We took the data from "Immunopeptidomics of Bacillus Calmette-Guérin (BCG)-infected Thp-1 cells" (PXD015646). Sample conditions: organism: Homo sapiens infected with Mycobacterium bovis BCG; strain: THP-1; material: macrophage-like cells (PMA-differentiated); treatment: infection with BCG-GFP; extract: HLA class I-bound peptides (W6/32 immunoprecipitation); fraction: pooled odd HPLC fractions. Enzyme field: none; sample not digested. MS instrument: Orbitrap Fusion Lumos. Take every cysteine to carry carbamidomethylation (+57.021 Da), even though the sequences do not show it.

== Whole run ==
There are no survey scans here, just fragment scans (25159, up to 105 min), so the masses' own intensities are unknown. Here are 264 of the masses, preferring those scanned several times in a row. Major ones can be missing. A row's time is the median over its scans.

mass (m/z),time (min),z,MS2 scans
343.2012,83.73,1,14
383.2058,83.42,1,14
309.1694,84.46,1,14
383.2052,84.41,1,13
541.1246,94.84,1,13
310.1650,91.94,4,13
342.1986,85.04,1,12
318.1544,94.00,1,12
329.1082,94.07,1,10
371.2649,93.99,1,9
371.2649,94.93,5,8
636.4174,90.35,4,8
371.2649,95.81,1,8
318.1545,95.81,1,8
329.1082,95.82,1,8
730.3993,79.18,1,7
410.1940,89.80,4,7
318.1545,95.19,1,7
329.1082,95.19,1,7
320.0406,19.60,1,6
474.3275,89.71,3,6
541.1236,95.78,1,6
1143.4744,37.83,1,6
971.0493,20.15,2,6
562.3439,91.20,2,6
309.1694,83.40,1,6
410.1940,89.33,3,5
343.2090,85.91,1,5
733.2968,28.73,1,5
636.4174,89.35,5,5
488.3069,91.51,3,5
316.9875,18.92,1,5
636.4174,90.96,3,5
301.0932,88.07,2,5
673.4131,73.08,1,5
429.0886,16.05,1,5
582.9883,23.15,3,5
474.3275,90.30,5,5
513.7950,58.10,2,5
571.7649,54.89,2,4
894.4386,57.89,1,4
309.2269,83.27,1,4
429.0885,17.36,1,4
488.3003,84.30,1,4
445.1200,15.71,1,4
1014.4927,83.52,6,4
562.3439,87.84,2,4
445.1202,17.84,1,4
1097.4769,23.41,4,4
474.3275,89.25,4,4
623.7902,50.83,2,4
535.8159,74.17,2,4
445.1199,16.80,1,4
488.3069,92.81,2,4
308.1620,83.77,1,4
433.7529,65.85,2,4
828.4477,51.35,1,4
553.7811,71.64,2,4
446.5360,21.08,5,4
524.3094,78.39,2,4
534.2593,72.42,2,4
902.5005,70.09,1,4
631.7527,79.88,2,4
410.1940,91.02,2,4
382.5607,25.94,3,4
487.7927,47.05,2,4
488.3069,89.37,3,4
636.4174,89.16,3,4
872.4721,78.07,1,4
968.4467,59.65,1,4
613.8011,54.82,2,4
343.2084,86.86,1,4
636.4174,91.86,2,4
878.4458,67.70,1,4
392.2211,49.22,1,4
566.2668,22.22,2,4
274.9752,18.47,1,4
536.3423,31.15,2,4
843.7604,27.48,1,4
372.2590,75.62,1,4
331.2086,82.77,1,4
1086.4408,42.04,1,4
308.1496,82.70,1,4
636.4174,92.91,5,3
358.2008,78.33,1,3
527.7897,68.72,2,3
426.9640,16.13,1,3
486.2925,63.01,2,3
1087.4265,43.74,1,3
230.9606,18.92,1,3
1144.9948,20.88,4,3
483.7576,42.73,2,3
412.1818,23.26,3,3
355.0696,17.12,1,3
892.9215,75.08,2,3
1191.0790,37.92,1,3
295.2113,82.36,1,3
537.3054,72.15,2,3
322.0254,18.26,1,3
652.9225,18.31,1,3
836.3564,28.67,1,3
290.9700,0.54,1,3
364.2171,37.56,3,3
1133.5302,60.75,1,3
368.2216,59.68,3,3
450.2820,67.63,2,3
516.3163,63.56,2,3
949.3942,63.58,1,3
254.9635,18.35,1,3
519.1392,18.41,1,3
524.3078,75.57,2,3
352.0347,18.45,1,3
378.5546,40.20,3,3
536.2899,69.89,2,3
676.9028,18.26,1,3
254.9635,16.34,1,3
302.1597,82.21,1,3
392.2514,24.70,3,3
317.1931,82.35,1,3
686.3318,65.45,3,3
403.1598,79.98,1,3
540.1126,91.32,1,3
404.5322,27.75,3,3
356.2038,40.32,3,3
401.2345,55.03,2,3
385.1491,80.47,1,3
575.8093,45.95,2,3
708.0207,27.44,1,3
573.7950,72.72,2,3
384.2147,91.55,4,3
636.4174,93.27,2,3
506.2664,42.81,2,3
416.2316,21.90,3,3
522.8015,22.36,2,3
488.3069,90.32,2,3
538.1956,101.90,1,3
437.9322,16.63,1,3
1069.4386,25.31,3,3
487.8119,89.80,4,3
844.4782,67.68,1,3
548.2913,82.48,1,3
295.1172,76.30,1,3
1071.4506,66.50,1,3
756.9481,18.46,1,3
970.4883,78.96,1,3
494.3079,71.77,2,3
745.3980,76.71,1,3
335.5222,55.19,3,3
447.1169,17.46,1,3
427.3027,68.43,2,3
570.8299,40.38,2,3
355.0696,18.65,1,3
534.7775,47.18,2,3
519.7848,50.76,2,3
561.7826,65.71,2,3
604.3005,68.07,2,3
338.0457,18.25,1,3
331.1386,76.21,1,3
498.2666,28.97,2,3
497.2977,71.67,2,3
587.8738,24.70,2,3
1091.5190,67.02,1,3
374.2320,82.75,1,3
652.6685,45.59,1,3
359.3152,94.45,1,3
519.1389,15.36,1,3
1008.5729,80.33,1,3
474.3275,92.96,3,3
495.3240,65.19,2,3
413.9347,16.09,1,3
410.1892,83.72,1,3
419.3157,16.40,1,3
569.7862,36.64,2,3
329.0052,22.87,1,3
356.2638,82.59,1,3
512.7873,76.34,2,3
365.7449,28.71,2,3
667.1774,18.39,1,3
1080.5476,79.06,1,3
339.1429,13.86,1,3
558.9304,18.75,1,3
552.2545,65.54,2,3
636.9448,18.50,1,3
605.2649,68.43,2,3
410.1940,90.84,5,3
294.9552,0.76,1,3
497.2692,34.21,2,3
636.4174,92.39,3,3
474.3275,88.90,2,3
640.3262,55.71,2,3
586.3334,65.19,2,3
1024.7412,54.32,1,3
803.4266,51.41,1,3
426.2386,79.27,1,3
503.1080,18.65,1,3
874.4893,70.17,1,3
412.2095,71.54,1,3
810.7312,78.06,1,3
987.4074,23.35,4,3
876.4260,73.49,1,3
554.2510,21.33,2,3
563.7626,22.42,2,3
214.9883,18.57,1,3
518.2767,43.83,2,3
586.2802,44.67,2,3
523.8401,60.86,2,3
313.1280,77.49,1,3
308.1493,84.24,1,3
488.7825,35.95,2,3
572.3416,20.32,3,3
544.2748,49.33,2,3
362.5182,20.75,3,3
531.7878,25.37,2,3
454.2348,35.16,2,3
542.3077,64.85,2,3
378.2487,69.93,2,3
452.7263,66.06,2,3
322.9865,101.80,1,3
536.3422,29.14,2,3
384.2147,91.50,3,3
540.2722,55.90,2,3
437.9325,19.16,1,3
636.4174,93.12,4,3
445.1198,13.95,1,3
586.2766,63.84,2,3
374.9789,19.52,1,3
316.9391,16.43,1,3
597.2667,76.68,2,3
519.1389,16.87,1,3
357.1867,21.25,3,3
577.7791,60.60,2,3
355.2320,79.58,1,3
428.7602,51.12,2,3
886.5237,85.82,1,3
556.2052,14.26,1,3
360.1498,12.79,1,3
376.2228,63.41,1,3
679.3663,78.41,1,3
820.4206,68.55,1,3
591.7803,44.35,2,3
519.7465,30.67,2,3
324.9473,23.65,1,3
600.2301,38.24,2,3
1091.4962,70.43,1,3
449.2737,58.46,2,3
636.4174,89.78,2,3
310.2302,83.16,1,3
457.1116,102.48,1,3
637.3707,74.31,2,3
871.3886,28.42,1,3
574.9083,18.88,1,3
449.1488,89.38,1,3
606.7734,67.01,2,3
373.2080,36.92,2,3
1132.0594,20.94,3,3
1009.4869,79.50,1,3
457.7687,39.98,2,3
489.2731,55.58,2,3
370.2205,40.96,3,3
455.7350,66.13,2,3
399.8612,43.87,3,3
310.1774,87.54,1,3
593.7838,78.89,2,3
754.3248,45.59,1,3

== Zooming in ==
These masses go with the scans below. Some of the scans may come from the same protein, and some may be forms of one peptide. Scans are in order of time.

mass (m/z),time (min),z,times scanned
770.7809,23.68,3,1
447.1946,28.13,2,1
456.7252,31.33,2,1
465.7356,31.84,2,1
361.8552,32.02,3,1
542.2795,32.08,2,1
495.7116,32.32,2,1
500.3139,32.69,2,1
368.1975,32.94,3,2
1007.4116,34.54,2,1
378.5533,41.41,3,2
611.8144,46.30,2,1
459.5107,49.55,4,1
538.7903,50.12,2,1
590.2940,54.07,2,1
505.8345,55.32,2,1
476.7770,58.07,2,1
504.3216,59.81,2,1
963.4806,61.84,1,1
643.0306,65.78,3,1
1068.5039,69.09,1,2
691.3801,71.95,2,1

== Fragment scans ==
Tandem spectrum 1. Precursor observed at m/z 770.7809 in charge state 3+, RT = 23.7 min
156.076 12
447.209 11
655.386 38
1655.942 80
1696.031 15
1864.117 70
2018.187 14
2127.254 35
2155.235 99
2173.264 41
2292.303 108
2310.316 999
Ions assigned:
y1 +H	156.076
y4 +PGH	447.209
y16	1655.942
b6	655.386
b16	1696.031
b18 +PA	1864.117
b20 +PG	2018.187
b21 +H	2155.235
a21	2127.254
prec	2310.316
Best candidate: KIRAADKRSKALKASAPAPGHH
Confidence in the match: tentative
Source protein: ATP synthase F(0) complex subunit j, mitochondrial (ATP5MJ, P56378, Homo sapiens), if the peptide is right

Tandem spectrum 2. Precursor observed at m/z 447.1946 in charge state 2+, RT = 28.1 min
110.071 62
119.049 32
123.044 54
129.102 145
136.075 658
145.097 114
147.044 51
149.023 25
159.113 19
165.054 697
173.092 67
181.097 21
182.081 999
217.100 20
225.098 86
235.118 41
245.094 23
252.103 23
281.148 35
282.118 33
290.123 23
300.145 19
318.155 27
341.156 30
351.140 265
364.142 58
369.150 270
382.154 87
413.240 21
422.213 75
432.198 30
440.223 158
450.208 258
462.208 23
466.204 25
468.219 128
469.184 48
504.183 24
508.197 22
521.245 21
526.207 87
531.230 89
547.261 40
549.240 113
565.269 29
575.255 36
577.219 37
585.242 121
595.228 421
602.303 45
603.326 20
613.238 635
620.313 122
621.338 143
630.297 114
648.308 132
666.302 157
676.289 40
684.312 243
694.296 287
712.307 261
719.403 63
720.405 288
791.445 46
Ions assigned:
y1 +Y	182.081
y2 +V	281.148
b2 +M(ox)P	245.094
b3 +H	382.154
b4 +S	469.184
b5 +G	526.207
b6 +S	613.238
b7 +V	712.307
b2-CH4SO	181.097
b3-CH4SO	318.155
b3-H2O	364.142
b5-CH4SO	462.208
b5-H2O	508.197
b6-CH4SO	549.240
b6-H2O	595.228
b7-CH4SO	648.308
b7-H2O	694.296
a2	217.100
a6	585.242
a7	684.312
internal HS	225.098
internal PH	235.118
internal HSG	282.118
internal HSGS	369.150
internal PHSGS	466.204
internal PHSGSV	565.269
imm. H	110.071
imm. Y	136.075
Best candidate: M(ox)PHSGSVY
Confidence in the match: firm
Source protein: Nuclear receptor subfamily 4 group A member 2 (NR4A2, P43354, Homo sapiens)

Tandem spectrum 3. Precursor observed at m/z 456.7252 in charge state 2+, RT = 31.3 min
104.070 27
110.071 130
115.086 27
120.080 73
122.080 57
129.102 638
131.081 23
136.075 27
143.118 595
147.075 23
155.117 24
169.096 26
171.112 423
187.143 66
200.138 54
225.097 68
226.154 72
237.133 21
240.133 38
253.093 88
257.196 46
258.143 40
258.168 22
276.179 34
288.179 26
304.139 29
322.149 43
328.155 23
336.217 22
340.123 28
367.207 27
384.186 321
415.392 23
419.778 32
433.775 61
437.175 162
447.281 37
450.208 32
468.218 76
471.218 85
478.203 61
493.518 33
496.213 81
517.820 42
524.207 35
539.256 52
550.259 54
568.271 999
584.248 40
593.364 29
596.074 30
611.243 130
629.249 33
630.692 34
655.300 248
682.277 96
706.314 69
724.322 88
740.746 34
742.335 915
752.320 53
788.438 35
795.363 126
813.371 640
Ions assigned:
y3 +HDL	384.186
y4 +S	471.218
y5 +P	568.271
y6 +S	655.300
y6 2+	328.155
y7 +S	742.335
y8 +A	813.371
b2 +VA	171.112
b3 +S	258.143
y5-H2O	550.259
y7-H2O	724.322
y8-H2O	795.363
b3-H2O	240.133
a2	143.118
internal SH	225.097
internal HD	253.093
internal PSH-H2O	304.139
internal PSH	322.149
internal SHD	340.123
internal PSHD	437.175
imm. H	110.071
Best candidate: VASSPSHDL
Confidence in the match: firm
Source protein: L-amino-acid oxidase (IL4I1, Q96RQ9, Homo sapiens)

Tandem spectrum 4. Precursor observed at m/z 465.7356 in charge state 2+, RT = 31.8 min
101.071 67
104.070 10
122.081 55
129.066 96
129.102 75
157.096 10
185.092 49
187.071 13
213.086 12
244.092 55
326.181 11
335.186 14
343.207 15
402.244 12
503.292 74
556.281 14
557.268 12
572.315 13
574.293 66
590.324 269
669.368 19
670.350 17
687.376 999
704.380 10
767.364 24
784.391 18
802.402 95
Ions assigned:
y3 +RNL	402.244
y4 +T	503.292
y5 +S	590.324
y6 +P	687.376
y7 +D	802.402
b2 +GA	129.066
b3 +D	244.092
y5-H2O	572.315
y6-H2O	669.368
y6-NH3	670.350
y6-H2O 2+	335.186
y7-H2O	784.391
a2	101.071
internal PS-CO	157.096
internal PS	185.092
internal AD	187.071
internal DP	213.086
internal PSTRN	556.281
Best candidate: GADPSTRNL
Confidence in the match: firm
Source protein: NF-kappa-B inhibitor zeta (NFKBIZ, Q9BYH8, Homo sapiens)

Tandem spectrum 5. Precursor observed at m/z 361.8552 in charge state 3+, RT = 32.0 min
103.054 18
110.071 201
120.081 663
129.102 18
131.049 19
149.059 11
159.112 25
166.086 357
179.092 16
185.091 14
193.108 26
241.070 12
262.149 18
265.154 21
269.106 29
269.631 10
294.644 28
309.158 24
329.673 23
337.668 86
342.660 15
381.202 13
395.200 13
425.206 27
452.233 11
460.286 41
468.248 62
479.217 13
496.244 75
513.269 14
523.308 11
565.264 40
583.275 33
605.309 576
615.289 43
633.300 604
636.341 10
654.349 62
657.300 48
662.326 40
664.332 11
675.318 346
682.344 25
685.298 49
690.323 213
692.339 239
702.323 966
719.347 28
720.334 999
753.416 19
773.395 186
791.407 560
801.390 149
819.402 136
Ions assigned:
y1 +F	166.086
y2 +V	265.154
b2 +HM	269.106
b3 +R	425.206
b4 +A	496.244
b5 +H	633.300
b6 +S	720.334
b7 +V	819.402
b4-NH3	479.217
b5-H2O	615.289
b6-H2O	702.323
b7-H2O	801.390
a4	468.248
a5	605.309
a6	692.339
a7	791.407
internal AHSV	395.200
internal RAHS	452.233
imm. H	110.071
imm. F	120.081
Best candidate: HMRAHSVVF
Confidence in the match: firm
Source protein: Zinc finger protein 516 (ZNF516, Q92618, Homo sapiens)

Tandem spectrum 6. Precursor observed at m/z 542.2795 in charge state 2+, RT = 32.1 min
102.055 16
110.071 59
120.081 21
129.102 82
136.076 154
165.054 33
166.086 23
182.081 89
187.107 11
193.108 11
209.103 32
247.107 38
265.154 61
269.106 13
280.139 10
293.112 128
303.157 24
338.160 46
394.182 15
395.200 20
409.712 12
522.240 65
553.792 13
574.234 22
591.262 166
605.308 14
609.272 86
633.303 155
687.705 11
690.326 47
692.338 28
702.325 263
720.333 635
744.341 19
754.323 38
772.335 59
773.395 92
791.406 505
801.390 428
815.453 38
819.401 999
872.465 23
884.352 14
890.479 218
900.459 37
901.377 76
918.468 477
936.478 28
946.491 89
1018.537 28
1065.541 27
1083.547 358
Same neutral mass as scan 5, at another charge and at about the same time. The peaks in common include that scan's b2, b5, b6, b7, y1 and y2.
Ions assigned:
y1 +F	166.086
y2 +V	265.154
y7	815.453
y8 +M	946.491
b2 +HM	269.106
b5 +RAH	633.303
b6 +S	720.333
b7 +V	819.401
b8 +V	918.468
b6-H2O	702.325
b7-H2O	801.390
b8-H2O	900.459
a5	605.308
a6	692.338
a7	791.406
a8	890.479
prec	1083.547
internal SV	187.107
internal AH	209.103
internal AHSV	395.200
imm. H	110.071
imm. F	120.081
Best candidate: HMRAHSVVF
Confidence in the match: firm
Source protein: Zinc finger protein 516 (ZNF516, Q92618, Homo sapiens)

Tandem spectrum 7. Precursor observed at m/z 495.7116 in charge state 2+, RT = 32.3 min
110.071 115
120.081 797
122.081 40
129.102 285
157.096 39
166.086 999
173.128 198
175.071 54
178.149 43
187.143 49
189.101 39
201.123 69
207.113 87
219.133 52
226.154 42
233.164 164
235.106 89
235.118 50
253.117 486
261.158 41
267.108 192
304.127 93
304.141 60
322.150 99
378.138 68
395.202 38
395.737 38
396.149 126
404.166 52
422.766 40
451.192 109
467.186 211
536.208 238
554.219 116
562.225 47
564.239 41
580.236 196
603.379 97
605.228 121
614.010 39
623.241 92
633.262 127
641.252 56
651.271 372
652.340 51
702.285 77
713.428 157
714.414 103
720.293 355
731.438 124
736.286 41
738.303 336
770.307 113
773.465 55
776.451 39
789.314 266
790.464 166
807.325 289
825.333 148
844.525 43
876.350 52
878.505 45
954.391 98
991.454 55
Ions assigned:
y1 +F	166.086
y2 +S	253.117
b3 +SPH	322.150
b4 +E	451.192
b5 +E	580.236
b6 +A	651.271
b7 +S	738.303
b8 +S	825.333
y2-H2O	235.106
b3-H2O	304.141
b5-H2O	562.225
b6-H2O	633.262
b7-H2O	720.293
b8-H2O	807.325
b8-H2O 2+	404.166
a2	157.096
internal SS	175.071
internal PH	235.118
internal HE	267.108
internal HEE-H2O	378.138
internal HEE	396.149
internal HEEA	467.186
internal PHEEA	564.239
imm. H	110.071
imm. F	120.081
Best candidate: SPHEEASSF
Confidence in the match: firm
Source protein: Teashirt homolog 2 (TSHZ2, Q9NRE2, Homo sapiens)

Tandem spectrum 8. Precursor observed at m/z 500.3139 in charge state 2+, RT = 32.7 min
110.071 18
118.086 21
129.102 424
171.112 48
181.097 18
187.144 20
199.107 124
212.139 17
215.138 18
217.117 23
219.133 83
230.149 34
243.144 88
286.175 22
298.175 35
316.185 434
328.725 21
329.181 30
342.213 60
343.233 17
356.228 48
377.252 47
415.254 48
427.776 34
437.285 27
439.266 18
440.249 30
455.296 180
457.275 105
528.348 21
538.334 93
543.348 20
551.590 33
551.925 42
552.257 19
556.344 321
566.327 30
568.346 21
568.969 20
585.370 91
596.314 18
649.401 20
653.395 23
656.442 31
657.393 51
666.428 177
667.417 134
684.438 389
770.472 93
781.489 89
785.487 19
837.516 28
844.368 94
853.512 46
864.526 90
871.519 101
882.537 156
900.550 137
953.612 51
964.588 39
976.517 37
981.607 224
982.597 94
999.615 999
Ions assigned:
y1 +V	118.086
y2 +T	219.133
y3 +P	316.185
y4 +V	415.254
y5 +K	543.348
y6 +N	657.393
y7 +I	770.472
y8 +T	871.519
b2 +KT	230.149
b3 +I	343.233
b4 +N	457.275
b5 +K	585.370
b6 +V	684.438
b7 +P	781.489
b8 +T	882.537
y3-H2O	298.175
y8-H2O	853.512
b2-H2O	212.139
b4-H2O	439.266
b4-NH3	440.249
b5-NH3	568.346
b6-H2O	666.428
b6-NH3	667.417
b8-H2O	864.526
a6	656.442
prec	999.615
internal TIN	329.181
internal NKV	342.213
internal INK	356.228
internal INKV	455.296
Best candidate: KTINKVPTV
Confidence in the match: firm
Source protein: Ski-like protein (SKIL, P12757, Homo sapiens)

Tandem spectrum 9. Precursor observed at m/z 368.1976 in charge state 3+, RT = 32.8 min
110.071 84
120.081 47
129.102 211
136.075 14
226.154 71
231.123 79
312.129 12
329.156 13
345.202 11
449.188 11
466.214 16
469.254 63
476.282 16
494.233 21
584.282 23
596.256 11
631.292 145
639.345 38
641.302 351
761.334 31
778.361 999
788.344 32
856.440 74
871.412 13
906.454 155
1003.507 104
Ions assigned:
y3 +RFF	469.254
y4 +D	584.282
y5 +G	641.302
y6 +H	778.361
y7 +K	906.454
y8 +P	1003.507
y6-NH3	761.334
internal PK	226.154
internal GDR	329.156
internal HGDR	466.214
imm. H	110.071
imm. F	120.081
Best candidate: VPKHGDRFF
Confidence in the match: firm
Source protein: Arylamine N-acetyltransferase 1 (NAT1, P18440, Homo sapiens)

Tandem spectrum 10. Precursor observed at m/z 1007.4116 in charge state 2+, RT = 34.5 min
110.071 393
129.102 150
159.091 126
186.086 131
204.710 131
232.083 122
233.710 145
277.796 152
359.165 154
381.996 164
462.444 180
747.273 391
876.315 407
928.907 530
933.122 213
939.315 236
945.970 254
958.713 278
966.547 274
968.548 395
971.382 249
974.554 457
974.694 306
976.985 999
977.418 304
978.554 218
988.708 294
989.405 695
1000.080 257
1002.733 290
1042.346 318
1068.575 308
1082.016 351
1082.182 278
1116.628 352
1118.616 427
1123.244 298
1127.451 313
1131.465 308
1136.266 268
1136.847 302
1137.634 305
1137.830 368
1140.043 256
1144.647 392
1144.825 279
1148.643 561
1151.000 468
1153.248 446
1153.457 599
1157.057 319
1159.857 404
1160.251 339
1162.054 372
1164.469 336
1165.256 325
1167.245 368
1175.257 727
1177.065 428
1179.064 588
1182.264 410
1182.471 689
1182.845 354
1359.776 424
Ions assigned: nothing assigned
Best candidate: unknown

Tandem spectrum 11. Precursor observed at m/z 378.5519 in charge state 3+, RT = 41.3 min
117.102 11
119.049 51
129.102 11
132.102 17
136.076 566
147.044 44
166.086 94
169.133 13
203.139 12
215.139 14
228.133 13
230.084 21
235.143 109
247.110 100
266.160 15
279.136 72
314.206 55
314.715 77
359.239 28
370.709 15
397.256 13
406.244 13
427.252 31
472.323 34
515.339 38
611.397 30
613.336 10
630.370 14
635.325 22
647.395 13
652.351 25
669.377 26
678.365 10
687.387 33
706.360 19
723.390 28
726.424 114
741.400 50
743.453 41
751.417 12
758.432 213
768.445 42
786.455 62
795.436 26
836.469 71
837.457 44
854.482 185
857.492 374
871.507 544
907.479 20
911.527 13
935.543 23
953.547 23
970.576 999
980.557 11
Ions assigned:
y1 +L	132.102
y2 +A	203.139
y3 +R	359.239
y4 +I	472.323
y5 2+ +R	314.715
y6 +D	743.453
y7 +Q	871.507
y8 +V	970.576
y5-NH3	611.397
y6-NH3	726.424
y7-NH3	854.482
y7-H2O 2+	427.252
y8-NH3	953.547
a2	235.143
internal VQ	228.133
imm. Y	136.076
Best candidate: YVQDRIRAL
Confidence in the match: firm
Source protein: tRNA (guanine-N(7)-)-methyltransferase (METTL1, Q9UBP6, Homo sapiens)

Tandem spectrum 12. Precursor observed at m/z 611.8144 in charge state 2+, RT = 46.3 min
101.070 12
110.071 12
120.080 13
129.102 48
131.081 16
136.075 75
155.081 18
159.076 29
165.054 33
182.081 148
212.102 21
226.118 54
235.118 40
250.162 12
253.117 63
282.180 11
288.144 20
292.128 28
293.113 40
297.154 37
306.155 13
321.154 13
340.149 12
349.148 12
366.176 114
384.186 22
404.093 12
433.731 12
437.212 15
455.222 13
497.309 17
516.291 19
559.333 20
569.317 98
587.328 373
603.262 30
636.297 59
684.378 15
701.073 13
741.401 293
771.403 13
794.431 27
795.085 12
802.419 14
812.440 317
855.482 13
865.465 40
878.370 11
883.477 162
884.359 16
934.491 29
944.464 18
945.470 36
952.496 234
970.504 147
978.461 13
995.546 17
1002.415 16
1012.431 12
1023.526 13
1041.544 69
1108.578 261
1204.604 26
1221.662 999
Ions assigned:
y1 +Y	182.081
y2 +A	253.117
y3 +S	340.149
y7	636.297
b2 +HP	235.118
b3 +A	306.155
b5 +PL	516.291
b6 +A	587.328
b7 +P	684.378
b8 +G	741.401
b9 +A	812.440
b10 +A	883.477
b11 +S	970.504
b12 +A	1041.544
b3-H2O	288.144
b6-H2O	569.317
b9-H2O	794.431
b10-H2O	865.465
b11-H2O	952.496
b12-H2O	1023.526
a6	559.333
a10	855.482
internal AS-CO	131.081
internal PG	155.081
internal AS	159.076
internal APG	226.118
internal APL	282.180
internal APGA	297.154
internal PGAAS	384.186
internal PGAASA	455.222
imm. H	110.071
imm. Y	136.075
Best candidate: HPAPLAPGAASAY
Confidence in the match: firm
Source protein: Homeobox protein Hox-A13 (HOXA13, P31271, Homo sapiens)

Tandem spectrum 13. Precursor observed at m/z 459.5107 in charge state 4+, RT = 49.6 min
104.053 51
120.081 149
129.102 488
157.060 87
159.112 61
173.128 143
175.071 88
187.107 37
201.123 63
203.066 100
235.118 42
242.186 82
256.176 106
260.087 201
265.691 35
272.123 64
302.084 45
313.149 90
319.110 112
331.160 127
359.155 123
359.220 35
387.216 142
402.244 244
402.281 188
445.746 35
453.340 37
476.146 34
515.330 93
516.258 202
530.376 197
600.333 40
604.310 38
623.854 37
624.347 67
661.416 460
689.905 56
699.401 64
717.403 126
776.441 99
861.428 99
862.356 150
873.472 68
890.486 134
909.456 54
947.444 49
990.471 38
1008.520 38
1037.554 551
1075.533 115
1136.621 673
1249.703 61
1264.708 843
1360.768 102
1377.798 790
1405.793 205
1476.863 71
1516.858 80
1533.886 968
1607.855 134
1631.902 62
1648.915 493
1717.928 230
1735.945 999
Ions assigned:
y3 +VRK	402.281
y4 +K	530.376
y4 2+	265.691
y5 +M	661.416
y6 +D	776.441
y7 +N	890.486
y7 2+	445.746
y8 +F	1037.554
y9 +V	1136.621
y10 +K	1264.708
y11 +I	1377.798
y12 +V	1476.863
y13 +G	1533.886
y14 +D	1648.915
y15 +S	1735.945
b2 +VS	187.107
b4 +DG	359.155
b7 +VIK	699.401
y1-H2O	129.102
y10-H2O 2+	623.854
y10-NH3 2+	624.347
y11-NH3	1360.768
y13-NH3	1516.858
y15-H2O	1717.928
a2	159.112
a4	331.160
internal SD-CO	175.071
internal SD	203.066
internal IK	242.186
internal VR	256.176
internal SDG	260.087
internal DGV	272.123
imm. M	104.053
imm. F	120.081
Best candidate: VSDGVIKVFNDMKVRK
Confidence in the match: firm
Source protein: Cofilin-1 (CFL1, P23528, Homo sapiens)

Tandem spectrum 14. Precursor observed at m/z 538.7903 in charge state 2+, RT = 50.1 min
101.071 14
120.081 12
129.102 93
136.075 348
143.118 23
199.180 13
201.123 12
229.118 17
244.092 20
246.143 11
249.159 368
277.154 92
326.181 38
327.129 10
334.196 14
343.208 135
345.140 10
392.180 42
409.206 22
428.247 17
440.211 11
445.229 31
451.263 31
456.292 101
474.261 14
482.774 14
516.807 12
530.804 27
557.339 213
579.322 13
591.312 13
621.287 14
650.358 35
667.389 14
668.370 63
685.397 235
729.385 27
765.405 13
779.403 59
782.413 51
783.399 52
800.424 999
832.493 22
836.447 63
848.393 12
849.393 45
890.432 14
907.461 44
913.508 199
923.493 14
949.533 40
Ions assigned:
y3 +PRA	343.208
y4 +L	456.292
y5 +T	557.339
y6 +Q	685.397
y7 +D	800.424
y8 +L	913.508
b2 +YL	277.154
b3 +D	392.180
b5 +QT	621.287
y3-NH3	326.181
y6-H2O	667.389
y6-NH3	668.370
y6-H2O 2+	334.196
y7-H2O	782.413
y7-NH3	783.399
a2	249.159
internal LD-CO	201.123
internal LD	229.118
internal DQ	244.092
internal DQT-H2O	327.129
internal DQT	345.140
imm. Q	101.071
imm. Y	136.075
Best candidate: YLDQTLPRA
Confidence in the match: firm
Source protein: Putative ATP-dependent DNA helicase DDX12 (DDX12P, Q92771, Homo sapiens) (or a close relative)
Looks chimeric with: KLADKLYNL/2 at m/z 539.32, with y2 246.143, y3 409.206, b4 428.247, b7 832.493, y7 836.447, y8 949.533

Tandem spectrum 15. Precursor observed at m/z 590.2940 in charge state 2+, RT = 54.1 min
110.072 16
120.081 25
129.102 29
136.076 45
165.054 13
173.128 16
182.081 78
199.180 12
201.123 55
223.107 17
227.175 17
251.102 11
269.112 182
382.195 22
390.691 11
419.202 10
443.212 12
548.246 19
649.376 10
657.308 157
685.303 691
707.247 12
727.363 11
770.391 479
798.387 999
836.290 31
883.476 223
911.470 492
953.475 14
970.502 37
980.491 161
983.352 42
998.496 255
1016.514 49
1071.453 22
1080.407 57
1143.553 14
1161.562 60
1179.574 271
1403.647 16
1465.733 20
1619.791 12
Ions assigned:
y1 +Y	182.081
y2 +S	269.112
y3 +L	382.195
b3 +FDR	419.202
b4 +E	548.246
b5 +H	685.303
b6 +L	798.387
b7 +L	911.470
b8 +S	998.496
y2-H2O	251.102
b6-H2O 2+	390.691
b8-H2O	980.491
a5	657.308
a6	770.391
a7	883.476
a8	970.502
prec	1179.574
internal LS-CO	173.128
internal LL-CO	199.180
internal LS	201.123
internal LL	227.175
imm. H	110.072
imm. F	120.081
imm. Y	136.076
Best candidate: FDREHLLSY
Confidence in the match: firm
Source protein: Tropomodulin-3 (TMOD3, Q9NYL9, Homo sapiens)

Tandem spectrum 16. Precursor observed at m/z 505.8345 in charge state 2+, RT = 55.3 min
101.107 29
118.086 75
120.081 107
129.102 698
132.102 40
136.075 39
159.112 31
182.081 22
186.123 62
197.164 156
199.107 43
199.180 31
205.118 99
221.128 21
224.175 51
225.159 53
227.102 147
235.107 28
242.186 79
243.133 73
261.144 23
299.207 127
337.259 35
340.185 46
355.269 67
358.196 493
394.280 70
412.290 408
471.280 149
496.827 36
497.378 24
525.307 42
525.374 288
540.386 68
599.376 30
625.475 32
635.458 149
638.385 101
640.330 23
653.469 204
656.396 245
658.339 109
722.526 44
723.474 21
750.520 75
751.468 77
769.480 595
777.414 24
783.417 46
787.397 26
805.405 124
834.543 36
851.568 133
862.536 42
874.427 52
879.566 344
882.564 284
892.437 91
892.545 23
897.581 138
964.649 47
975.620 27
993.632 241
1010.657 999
Ions assigned:
y1 +L	132.102
y2 +E	261.144
y3 +P	358.196
y4 +L	471.280
y5 +K	599.376
y6 +G	656.396
y7 +L	769.480
y8 +L	882.564
b2 +KL	242.186
b3 +L	355.269
b4 +G	412.290
b5 +K	540.386
b6 +L	653.469
b7 +P	750.520
b8 +E	879.566
y2-H2O	243.133
y3-H2O	340.185
y6-H2O	638.385
y7-H2O	751.468
b2-H2O	224.175
b2-NH3	225.159
b3-H2O	337.259
b4-H2O	394.280
b6-H2O	635.458
b8-NH3	862.536
a1	101.107
a6	625.475
a7	722.526
a8	851.568
prec-H2O 2+	496.827
prec	1010.657
internal GK	186.123
internal PE-CO	199.107
internal PE	227.102
internal LGK	299.207
Best candidate: KLLGKLPEL
Confidence in the match: firm
Source protein: Nuclear receptor subfamily 4 group A member 2 (NR4A2, P43354, Homo sapiens)

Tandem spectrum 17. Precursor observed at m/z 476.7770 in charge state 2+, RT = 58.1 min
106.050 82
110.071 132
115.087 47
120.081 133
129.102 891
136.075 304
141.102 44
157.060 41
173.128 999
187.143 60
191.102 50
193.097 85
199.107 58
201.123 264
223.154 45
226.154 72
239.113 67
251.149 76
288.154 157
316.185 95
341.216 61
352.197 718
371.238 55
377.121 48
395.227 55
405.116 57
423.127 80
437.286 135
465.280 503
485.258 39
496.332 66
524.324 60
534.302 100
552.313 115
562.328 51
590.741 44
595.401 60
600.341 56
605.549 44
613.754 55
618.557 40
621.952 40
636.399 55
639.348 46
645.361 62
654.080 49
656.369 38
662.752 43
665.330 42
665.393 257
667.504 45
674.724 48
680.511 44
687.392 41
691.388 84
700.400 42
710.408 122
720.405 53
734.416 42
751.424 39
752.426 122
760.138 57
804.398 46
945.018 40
Ions assigned:
y2 +TA	191.102
y3 +P	288.154
y6 +THI	639.348
y7 +L	752.426
b2 +SL	201.123
b5 +LTH	552.313
b6 +I	665.393
y7-H2O	734.416
b5-H2O	534.302
a2	173.128
internal LTH	352.197
internal LLTH	465.280
imm. H	110.071
Best candidate: SLLTHIPTA
Confidence in the match: firm
Source protein: Puratrophin-1 (PLEKHG4, Q58EX7, Homo sapiens)

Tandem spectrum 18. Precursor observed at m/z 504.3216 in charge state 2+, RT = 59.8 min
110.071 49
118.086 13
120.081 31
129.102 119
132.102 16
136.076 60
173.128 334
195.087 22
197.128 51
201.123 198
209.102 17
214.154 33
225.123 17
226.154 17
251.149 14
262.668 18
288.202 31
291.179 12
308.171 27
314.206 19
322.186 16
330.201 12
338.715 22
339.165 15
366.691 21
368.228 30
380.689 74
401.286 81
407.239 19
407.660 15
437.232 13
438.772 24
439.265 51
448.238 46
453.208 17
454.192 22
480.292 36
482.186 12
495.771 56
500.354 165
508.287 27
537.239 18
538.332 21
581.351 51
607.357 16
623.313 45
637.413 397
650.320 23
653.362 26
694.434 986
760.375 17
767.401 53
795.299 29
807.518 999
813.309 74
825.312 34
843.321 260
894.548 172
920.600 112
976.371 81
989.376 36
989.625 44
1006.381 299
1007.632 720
Ions assigned:
y1 +L	132.102
y2 +R	288.202
y3 +I	401.286
y4 +V	500.354
y5 +H	637.413
y6 +G	694.434
y7 +L	807.518
y8 +L	920.600
b2 +SL	201.123
b3 +L	314.206
b5 +GH	508.287
b6 +V	607.357
b8 2+ +IR	438.772
a2	173.128
a5	480.292
prec	1007.632
internal GH	195.087
internal LGH	308.171
internal LGHV	407.239
imm. H	110.071
Best candidate: SLLGHVIRL
Confidence in the match: firm
Source protein: Hamartin (TSC1, Q92574, Homo sapiens)

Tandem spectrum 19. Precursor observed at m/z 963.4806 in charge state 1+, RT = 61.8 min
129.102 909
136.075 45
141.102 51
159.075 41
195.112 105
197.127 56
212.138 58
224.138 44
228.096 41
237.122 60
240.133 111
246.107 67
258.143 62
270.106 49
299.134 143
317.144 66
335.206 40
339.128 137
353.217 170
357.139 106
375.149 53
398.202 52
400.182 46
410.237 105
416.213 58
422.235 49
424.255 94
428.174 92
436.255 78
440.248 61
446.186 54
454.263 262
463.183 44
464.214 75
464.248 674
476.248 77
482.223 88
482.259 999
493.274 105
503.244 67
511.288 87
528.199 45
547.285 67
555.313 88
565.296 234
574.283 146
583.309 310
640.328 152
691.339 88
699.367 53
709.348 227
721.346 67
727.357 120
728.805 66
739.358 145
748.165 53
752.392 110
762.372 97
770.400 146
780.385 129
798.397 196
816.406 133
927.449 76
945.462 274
Ions assigned:
y2 +AF	237.122
y5 +TGS	482.223
y7 +KE	739.358
b3 +(pyro)-QLK	353.217
b4 +E	482.259
b5 +T	583.309
b6 +G	640.328
b7 +S	727.357
b8 +A	798.397
y5-H2O	464.214
y7-H2O	721.346
b4-H2O	464.248
b5-H2O	565.296
b7-H2O	709.348
b8-H2O	780.385
a2	197.127
a4	454.263
a5	555.313
a7	699.367
a8	770.400
prec-H2O	945.462
internal TG	159.075
internal TGS-H2O	228.096
internal KE-H2O	240.133
internal TGS	246.107
internal KE	258.143
internal TGSA	317.144
internal ETGS	375.149
internal KETG	416.213
Best candidate: (pyro)-QLKETGSAF
Confidence in the match: firm
Source protein: Ski-like protein (SKIL, P12757, Homo sapiens)

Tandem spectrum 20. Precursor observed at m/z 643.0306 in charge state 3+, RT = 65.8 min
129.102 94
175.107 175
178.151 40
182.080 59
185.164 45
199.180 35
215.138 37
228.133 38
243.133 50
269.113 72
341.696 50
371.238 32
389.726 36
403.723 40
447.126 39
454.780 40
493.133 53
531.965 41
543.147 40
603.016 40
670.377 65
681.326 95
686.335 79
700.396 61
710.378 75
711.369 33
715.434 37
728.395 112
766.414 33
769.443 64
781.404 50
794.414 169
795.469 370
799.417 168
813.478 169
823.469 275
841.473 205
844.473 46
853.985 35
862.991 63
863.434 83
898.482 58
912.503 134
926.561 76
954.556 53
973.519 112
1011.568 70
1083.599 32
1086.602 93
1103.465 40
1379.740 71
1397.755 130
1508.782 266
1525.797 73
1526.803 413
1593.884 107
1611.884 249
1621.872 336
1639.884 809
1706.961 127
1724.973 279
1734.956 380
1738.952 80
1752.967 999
Ions assigned:
y2 +VG	175.107
y7	715.434
y8 +E	844.473
y9 +E	973.519
y10 +L	1086.602
b6	728.395
b7 +I	841.473
b8 +L	954.556
b9 +E	1083.599
b12 +EGK	1397.755
b13 +E	1526.803
b14 +I	1639.884
b15 +L	1752.967
y14-NH3 2+	769.443
b6-H2O	710.378
b6-NH3	711.369
b7-H2O	823.469
b12-H2O	1379.740
b13-H2O	1508.782
b14-H2O	1621.872
b15-H2O	1734.956
a6	700.396
a7	813.478
a8	926.561
a14	1611.884
a15	1724.973
internal LE-CO	215.138
internal NI	228.133
internal LE	243.133
internal KKN	371.238
Best candidate: EDKKNIILEEGKEILVG
Confidence in the match: firm
Source protein: Cofilin-1 (CFL1, P23528, Homo sapiens)

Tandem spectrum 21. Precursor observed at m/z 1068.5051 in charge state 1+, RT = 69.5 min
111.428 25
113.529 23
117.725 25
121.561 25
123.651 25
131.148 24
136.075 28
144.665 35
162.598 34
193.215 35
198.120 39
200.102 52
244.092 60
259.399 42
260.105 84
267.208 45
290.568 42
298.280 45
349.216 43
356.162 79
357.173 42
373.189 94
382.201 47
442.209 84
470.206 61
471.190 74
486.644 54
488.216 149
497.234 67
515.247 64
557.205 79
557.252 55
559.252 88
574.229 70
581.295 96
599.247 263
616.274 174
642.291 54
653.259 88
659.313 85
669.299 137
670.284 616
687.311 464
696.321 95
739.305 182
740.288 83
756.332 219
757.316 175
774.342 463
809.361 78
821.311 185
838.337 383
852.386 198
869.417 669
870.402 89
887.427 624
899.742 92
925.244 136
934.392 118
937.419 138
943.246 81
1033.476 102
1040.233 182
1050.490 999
Ions assigned:
y3 +SLY	382.201
y5 +QA	581.295
y6 +D	696.321
b2 +QM	260.105
b3 +I	373.189
b4 +D	488.216
b5 +Q	616.274
b6 +A	687.311
b7 +S	774.342
b8 +L	887.427
b4-H2O	470.206
b4-NH3	471.190
b5-NH3	599.247
b6-H2O	669.299
b6-NH3	670.284
b7-H2O	756.332
b7-NH3	757.316
b8-H2O	869.417
b8-NH3	870.402
a6	659.313
prec-H2O	1050.490
internal QA	200.102
internal DQ	244.092
internal IDQ	357.173
imm. Y	136.075
Best candidate: QMIDQASLY
Confidence in the match: firm
Source protein: NF-kappa-B inhibitor zeta (NFKBIZ, Q9BYH8, Homo sapiens)

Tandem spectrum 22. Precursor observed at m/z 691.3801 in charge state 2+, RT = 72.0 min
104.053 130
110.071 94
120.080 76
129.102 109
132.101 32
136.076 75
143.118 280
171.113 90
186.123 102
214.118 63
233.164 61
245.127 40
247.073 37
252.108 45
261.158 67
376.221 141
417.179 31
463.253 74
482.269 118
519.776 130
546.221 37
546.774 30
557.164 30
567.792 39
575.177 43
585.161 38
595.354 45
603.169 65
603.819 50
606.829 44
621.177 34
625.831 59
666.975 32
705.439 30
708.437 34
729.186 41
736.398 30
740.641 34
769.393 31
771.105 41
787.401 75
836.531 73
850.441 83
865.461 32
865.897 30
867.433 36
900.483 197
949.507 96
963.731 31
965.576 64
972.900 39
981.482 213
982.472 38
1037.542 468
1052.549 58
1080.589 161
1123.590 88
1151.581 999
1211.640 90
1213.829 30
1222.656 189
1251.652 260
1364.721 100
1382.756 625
Ions assigned:
y1 +L	132.101
y4 +HNV	482.269
y5 +L	595.354
y6 +L	708.437
y7 +K	836.531
y8 +E	965.576
y10 +MD	1211.640
b2 +GL	171.113
b4 +MD	417.179
b5 +E	546.221
b7 +KL	787.401
b8 +L	900.483
b9 +H	1037.542
b10 +N	1151.581
b11 2+ +V	625.831
b7-H2O	769.393
a2	143.118
a10	1123.590
internal NV-CO	186.123
internal NV	214.118
internal MD	247.073
internal HN	252.108
imm. M	104.053
imm. H	110.071
Best candidate: GLMDEKLLHNVL
Confidence in the match: firm
Source protein: Microtubule-actin cross-linking factor 1, isoforms 1/2/3/4/5 (MACF1, Q9UPN3, Homo sapiens)

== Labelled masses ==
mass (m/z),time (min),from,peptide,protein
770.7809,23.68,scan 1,KIRAADKRSKALKASAPAPGHH (uncertain),"ATP5MJ, if the peptide is right"
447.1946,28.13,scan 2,M(ox)PHSGSVY,NR4A2
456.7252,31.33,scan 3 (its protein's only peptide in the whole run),VASSPSHDL,IL4I1 (rests on one peptide)
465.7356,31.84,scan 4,GADPSTRNL,NFKBIZ
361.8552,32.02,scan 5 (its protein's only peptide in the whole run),HMRAHSVVF,ZNF516 (rests on one peptide)
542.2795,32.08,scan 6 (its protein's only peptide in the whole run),HMRAHSVVF,ZNF516 (rests on one peptide)
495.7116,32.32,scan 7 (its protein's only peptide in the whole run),SPHEEASSF,TSHZ2 (rests on one peptide)
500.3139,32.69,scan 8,KTINKVPTV,SKIL
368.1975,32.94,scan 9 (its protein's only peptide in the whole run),VPKHGDRFF,NAT1 (rests on one peptide)
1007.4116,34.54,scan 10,unknown,-
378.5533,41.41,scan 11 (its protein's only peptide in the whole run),YVQDRIRAL,METTL1 (rests on one peptide)
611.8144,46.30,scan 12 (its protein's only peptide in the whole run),HPAPLAPGAASAY,HOXA13 (rests on one peptide)
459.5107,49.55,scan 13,VSDGVIKVFNDMKVRK,CFL1
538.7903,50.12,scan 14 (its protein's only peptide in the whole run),YLDQTLPRA,DDX12P (or a close relative) (rests on one peptide)
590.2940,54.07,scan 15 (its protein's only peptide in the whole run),FDREHLLSY,TMOD3 (rests on one peptide)
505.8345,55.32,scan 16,KLLGKLPEL,NR4A2
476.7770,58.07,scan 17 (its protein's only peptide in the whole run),SLLTHIPTA,PLEKHG4 (rests on one peptide)
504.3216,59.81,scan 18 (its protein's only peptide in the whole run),SLLGHVIRL,TSC1 (rests on one peptide)
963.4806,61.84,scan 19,(pyro)-QLKETGSAF,SKIL
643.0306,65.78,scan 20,EDKKNIILEEGKEILVG,CFL1
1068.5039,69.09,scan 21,QMIDQASLY,NFKBIZ
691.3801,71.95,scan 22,GLMDEKLLHNVL,MACF1

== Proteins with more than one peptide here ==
- Scans 2 and 16: 2 peptides of Nuclear receptor subfamily 4 group A member 2 (NR4A2, P43354, Homo sapiens). These scans cover residues 114-121 and 554-562 of its 598 residues.
- Scans 4 and 21: 2 peptides of NF-kappa-B inhibitor zeta (NFKBIZ, Q9BYH8, Homo sapiens). These scans cover residues 279-287 and 676-684 of its 718 residues.
- Scans 8 and 19: 2 peptides of Ski-like protein (SKIL, P12757, Homo sapiens). These scans cover residues 41-49 and 254-262 of its 684 residues.
- Scans 13 and 20: 2 peptides of Cofilin-1 (CFL1, P23528, Homo sapiens). These scans cover residues 7-22 and 42-58 of its 166 residues.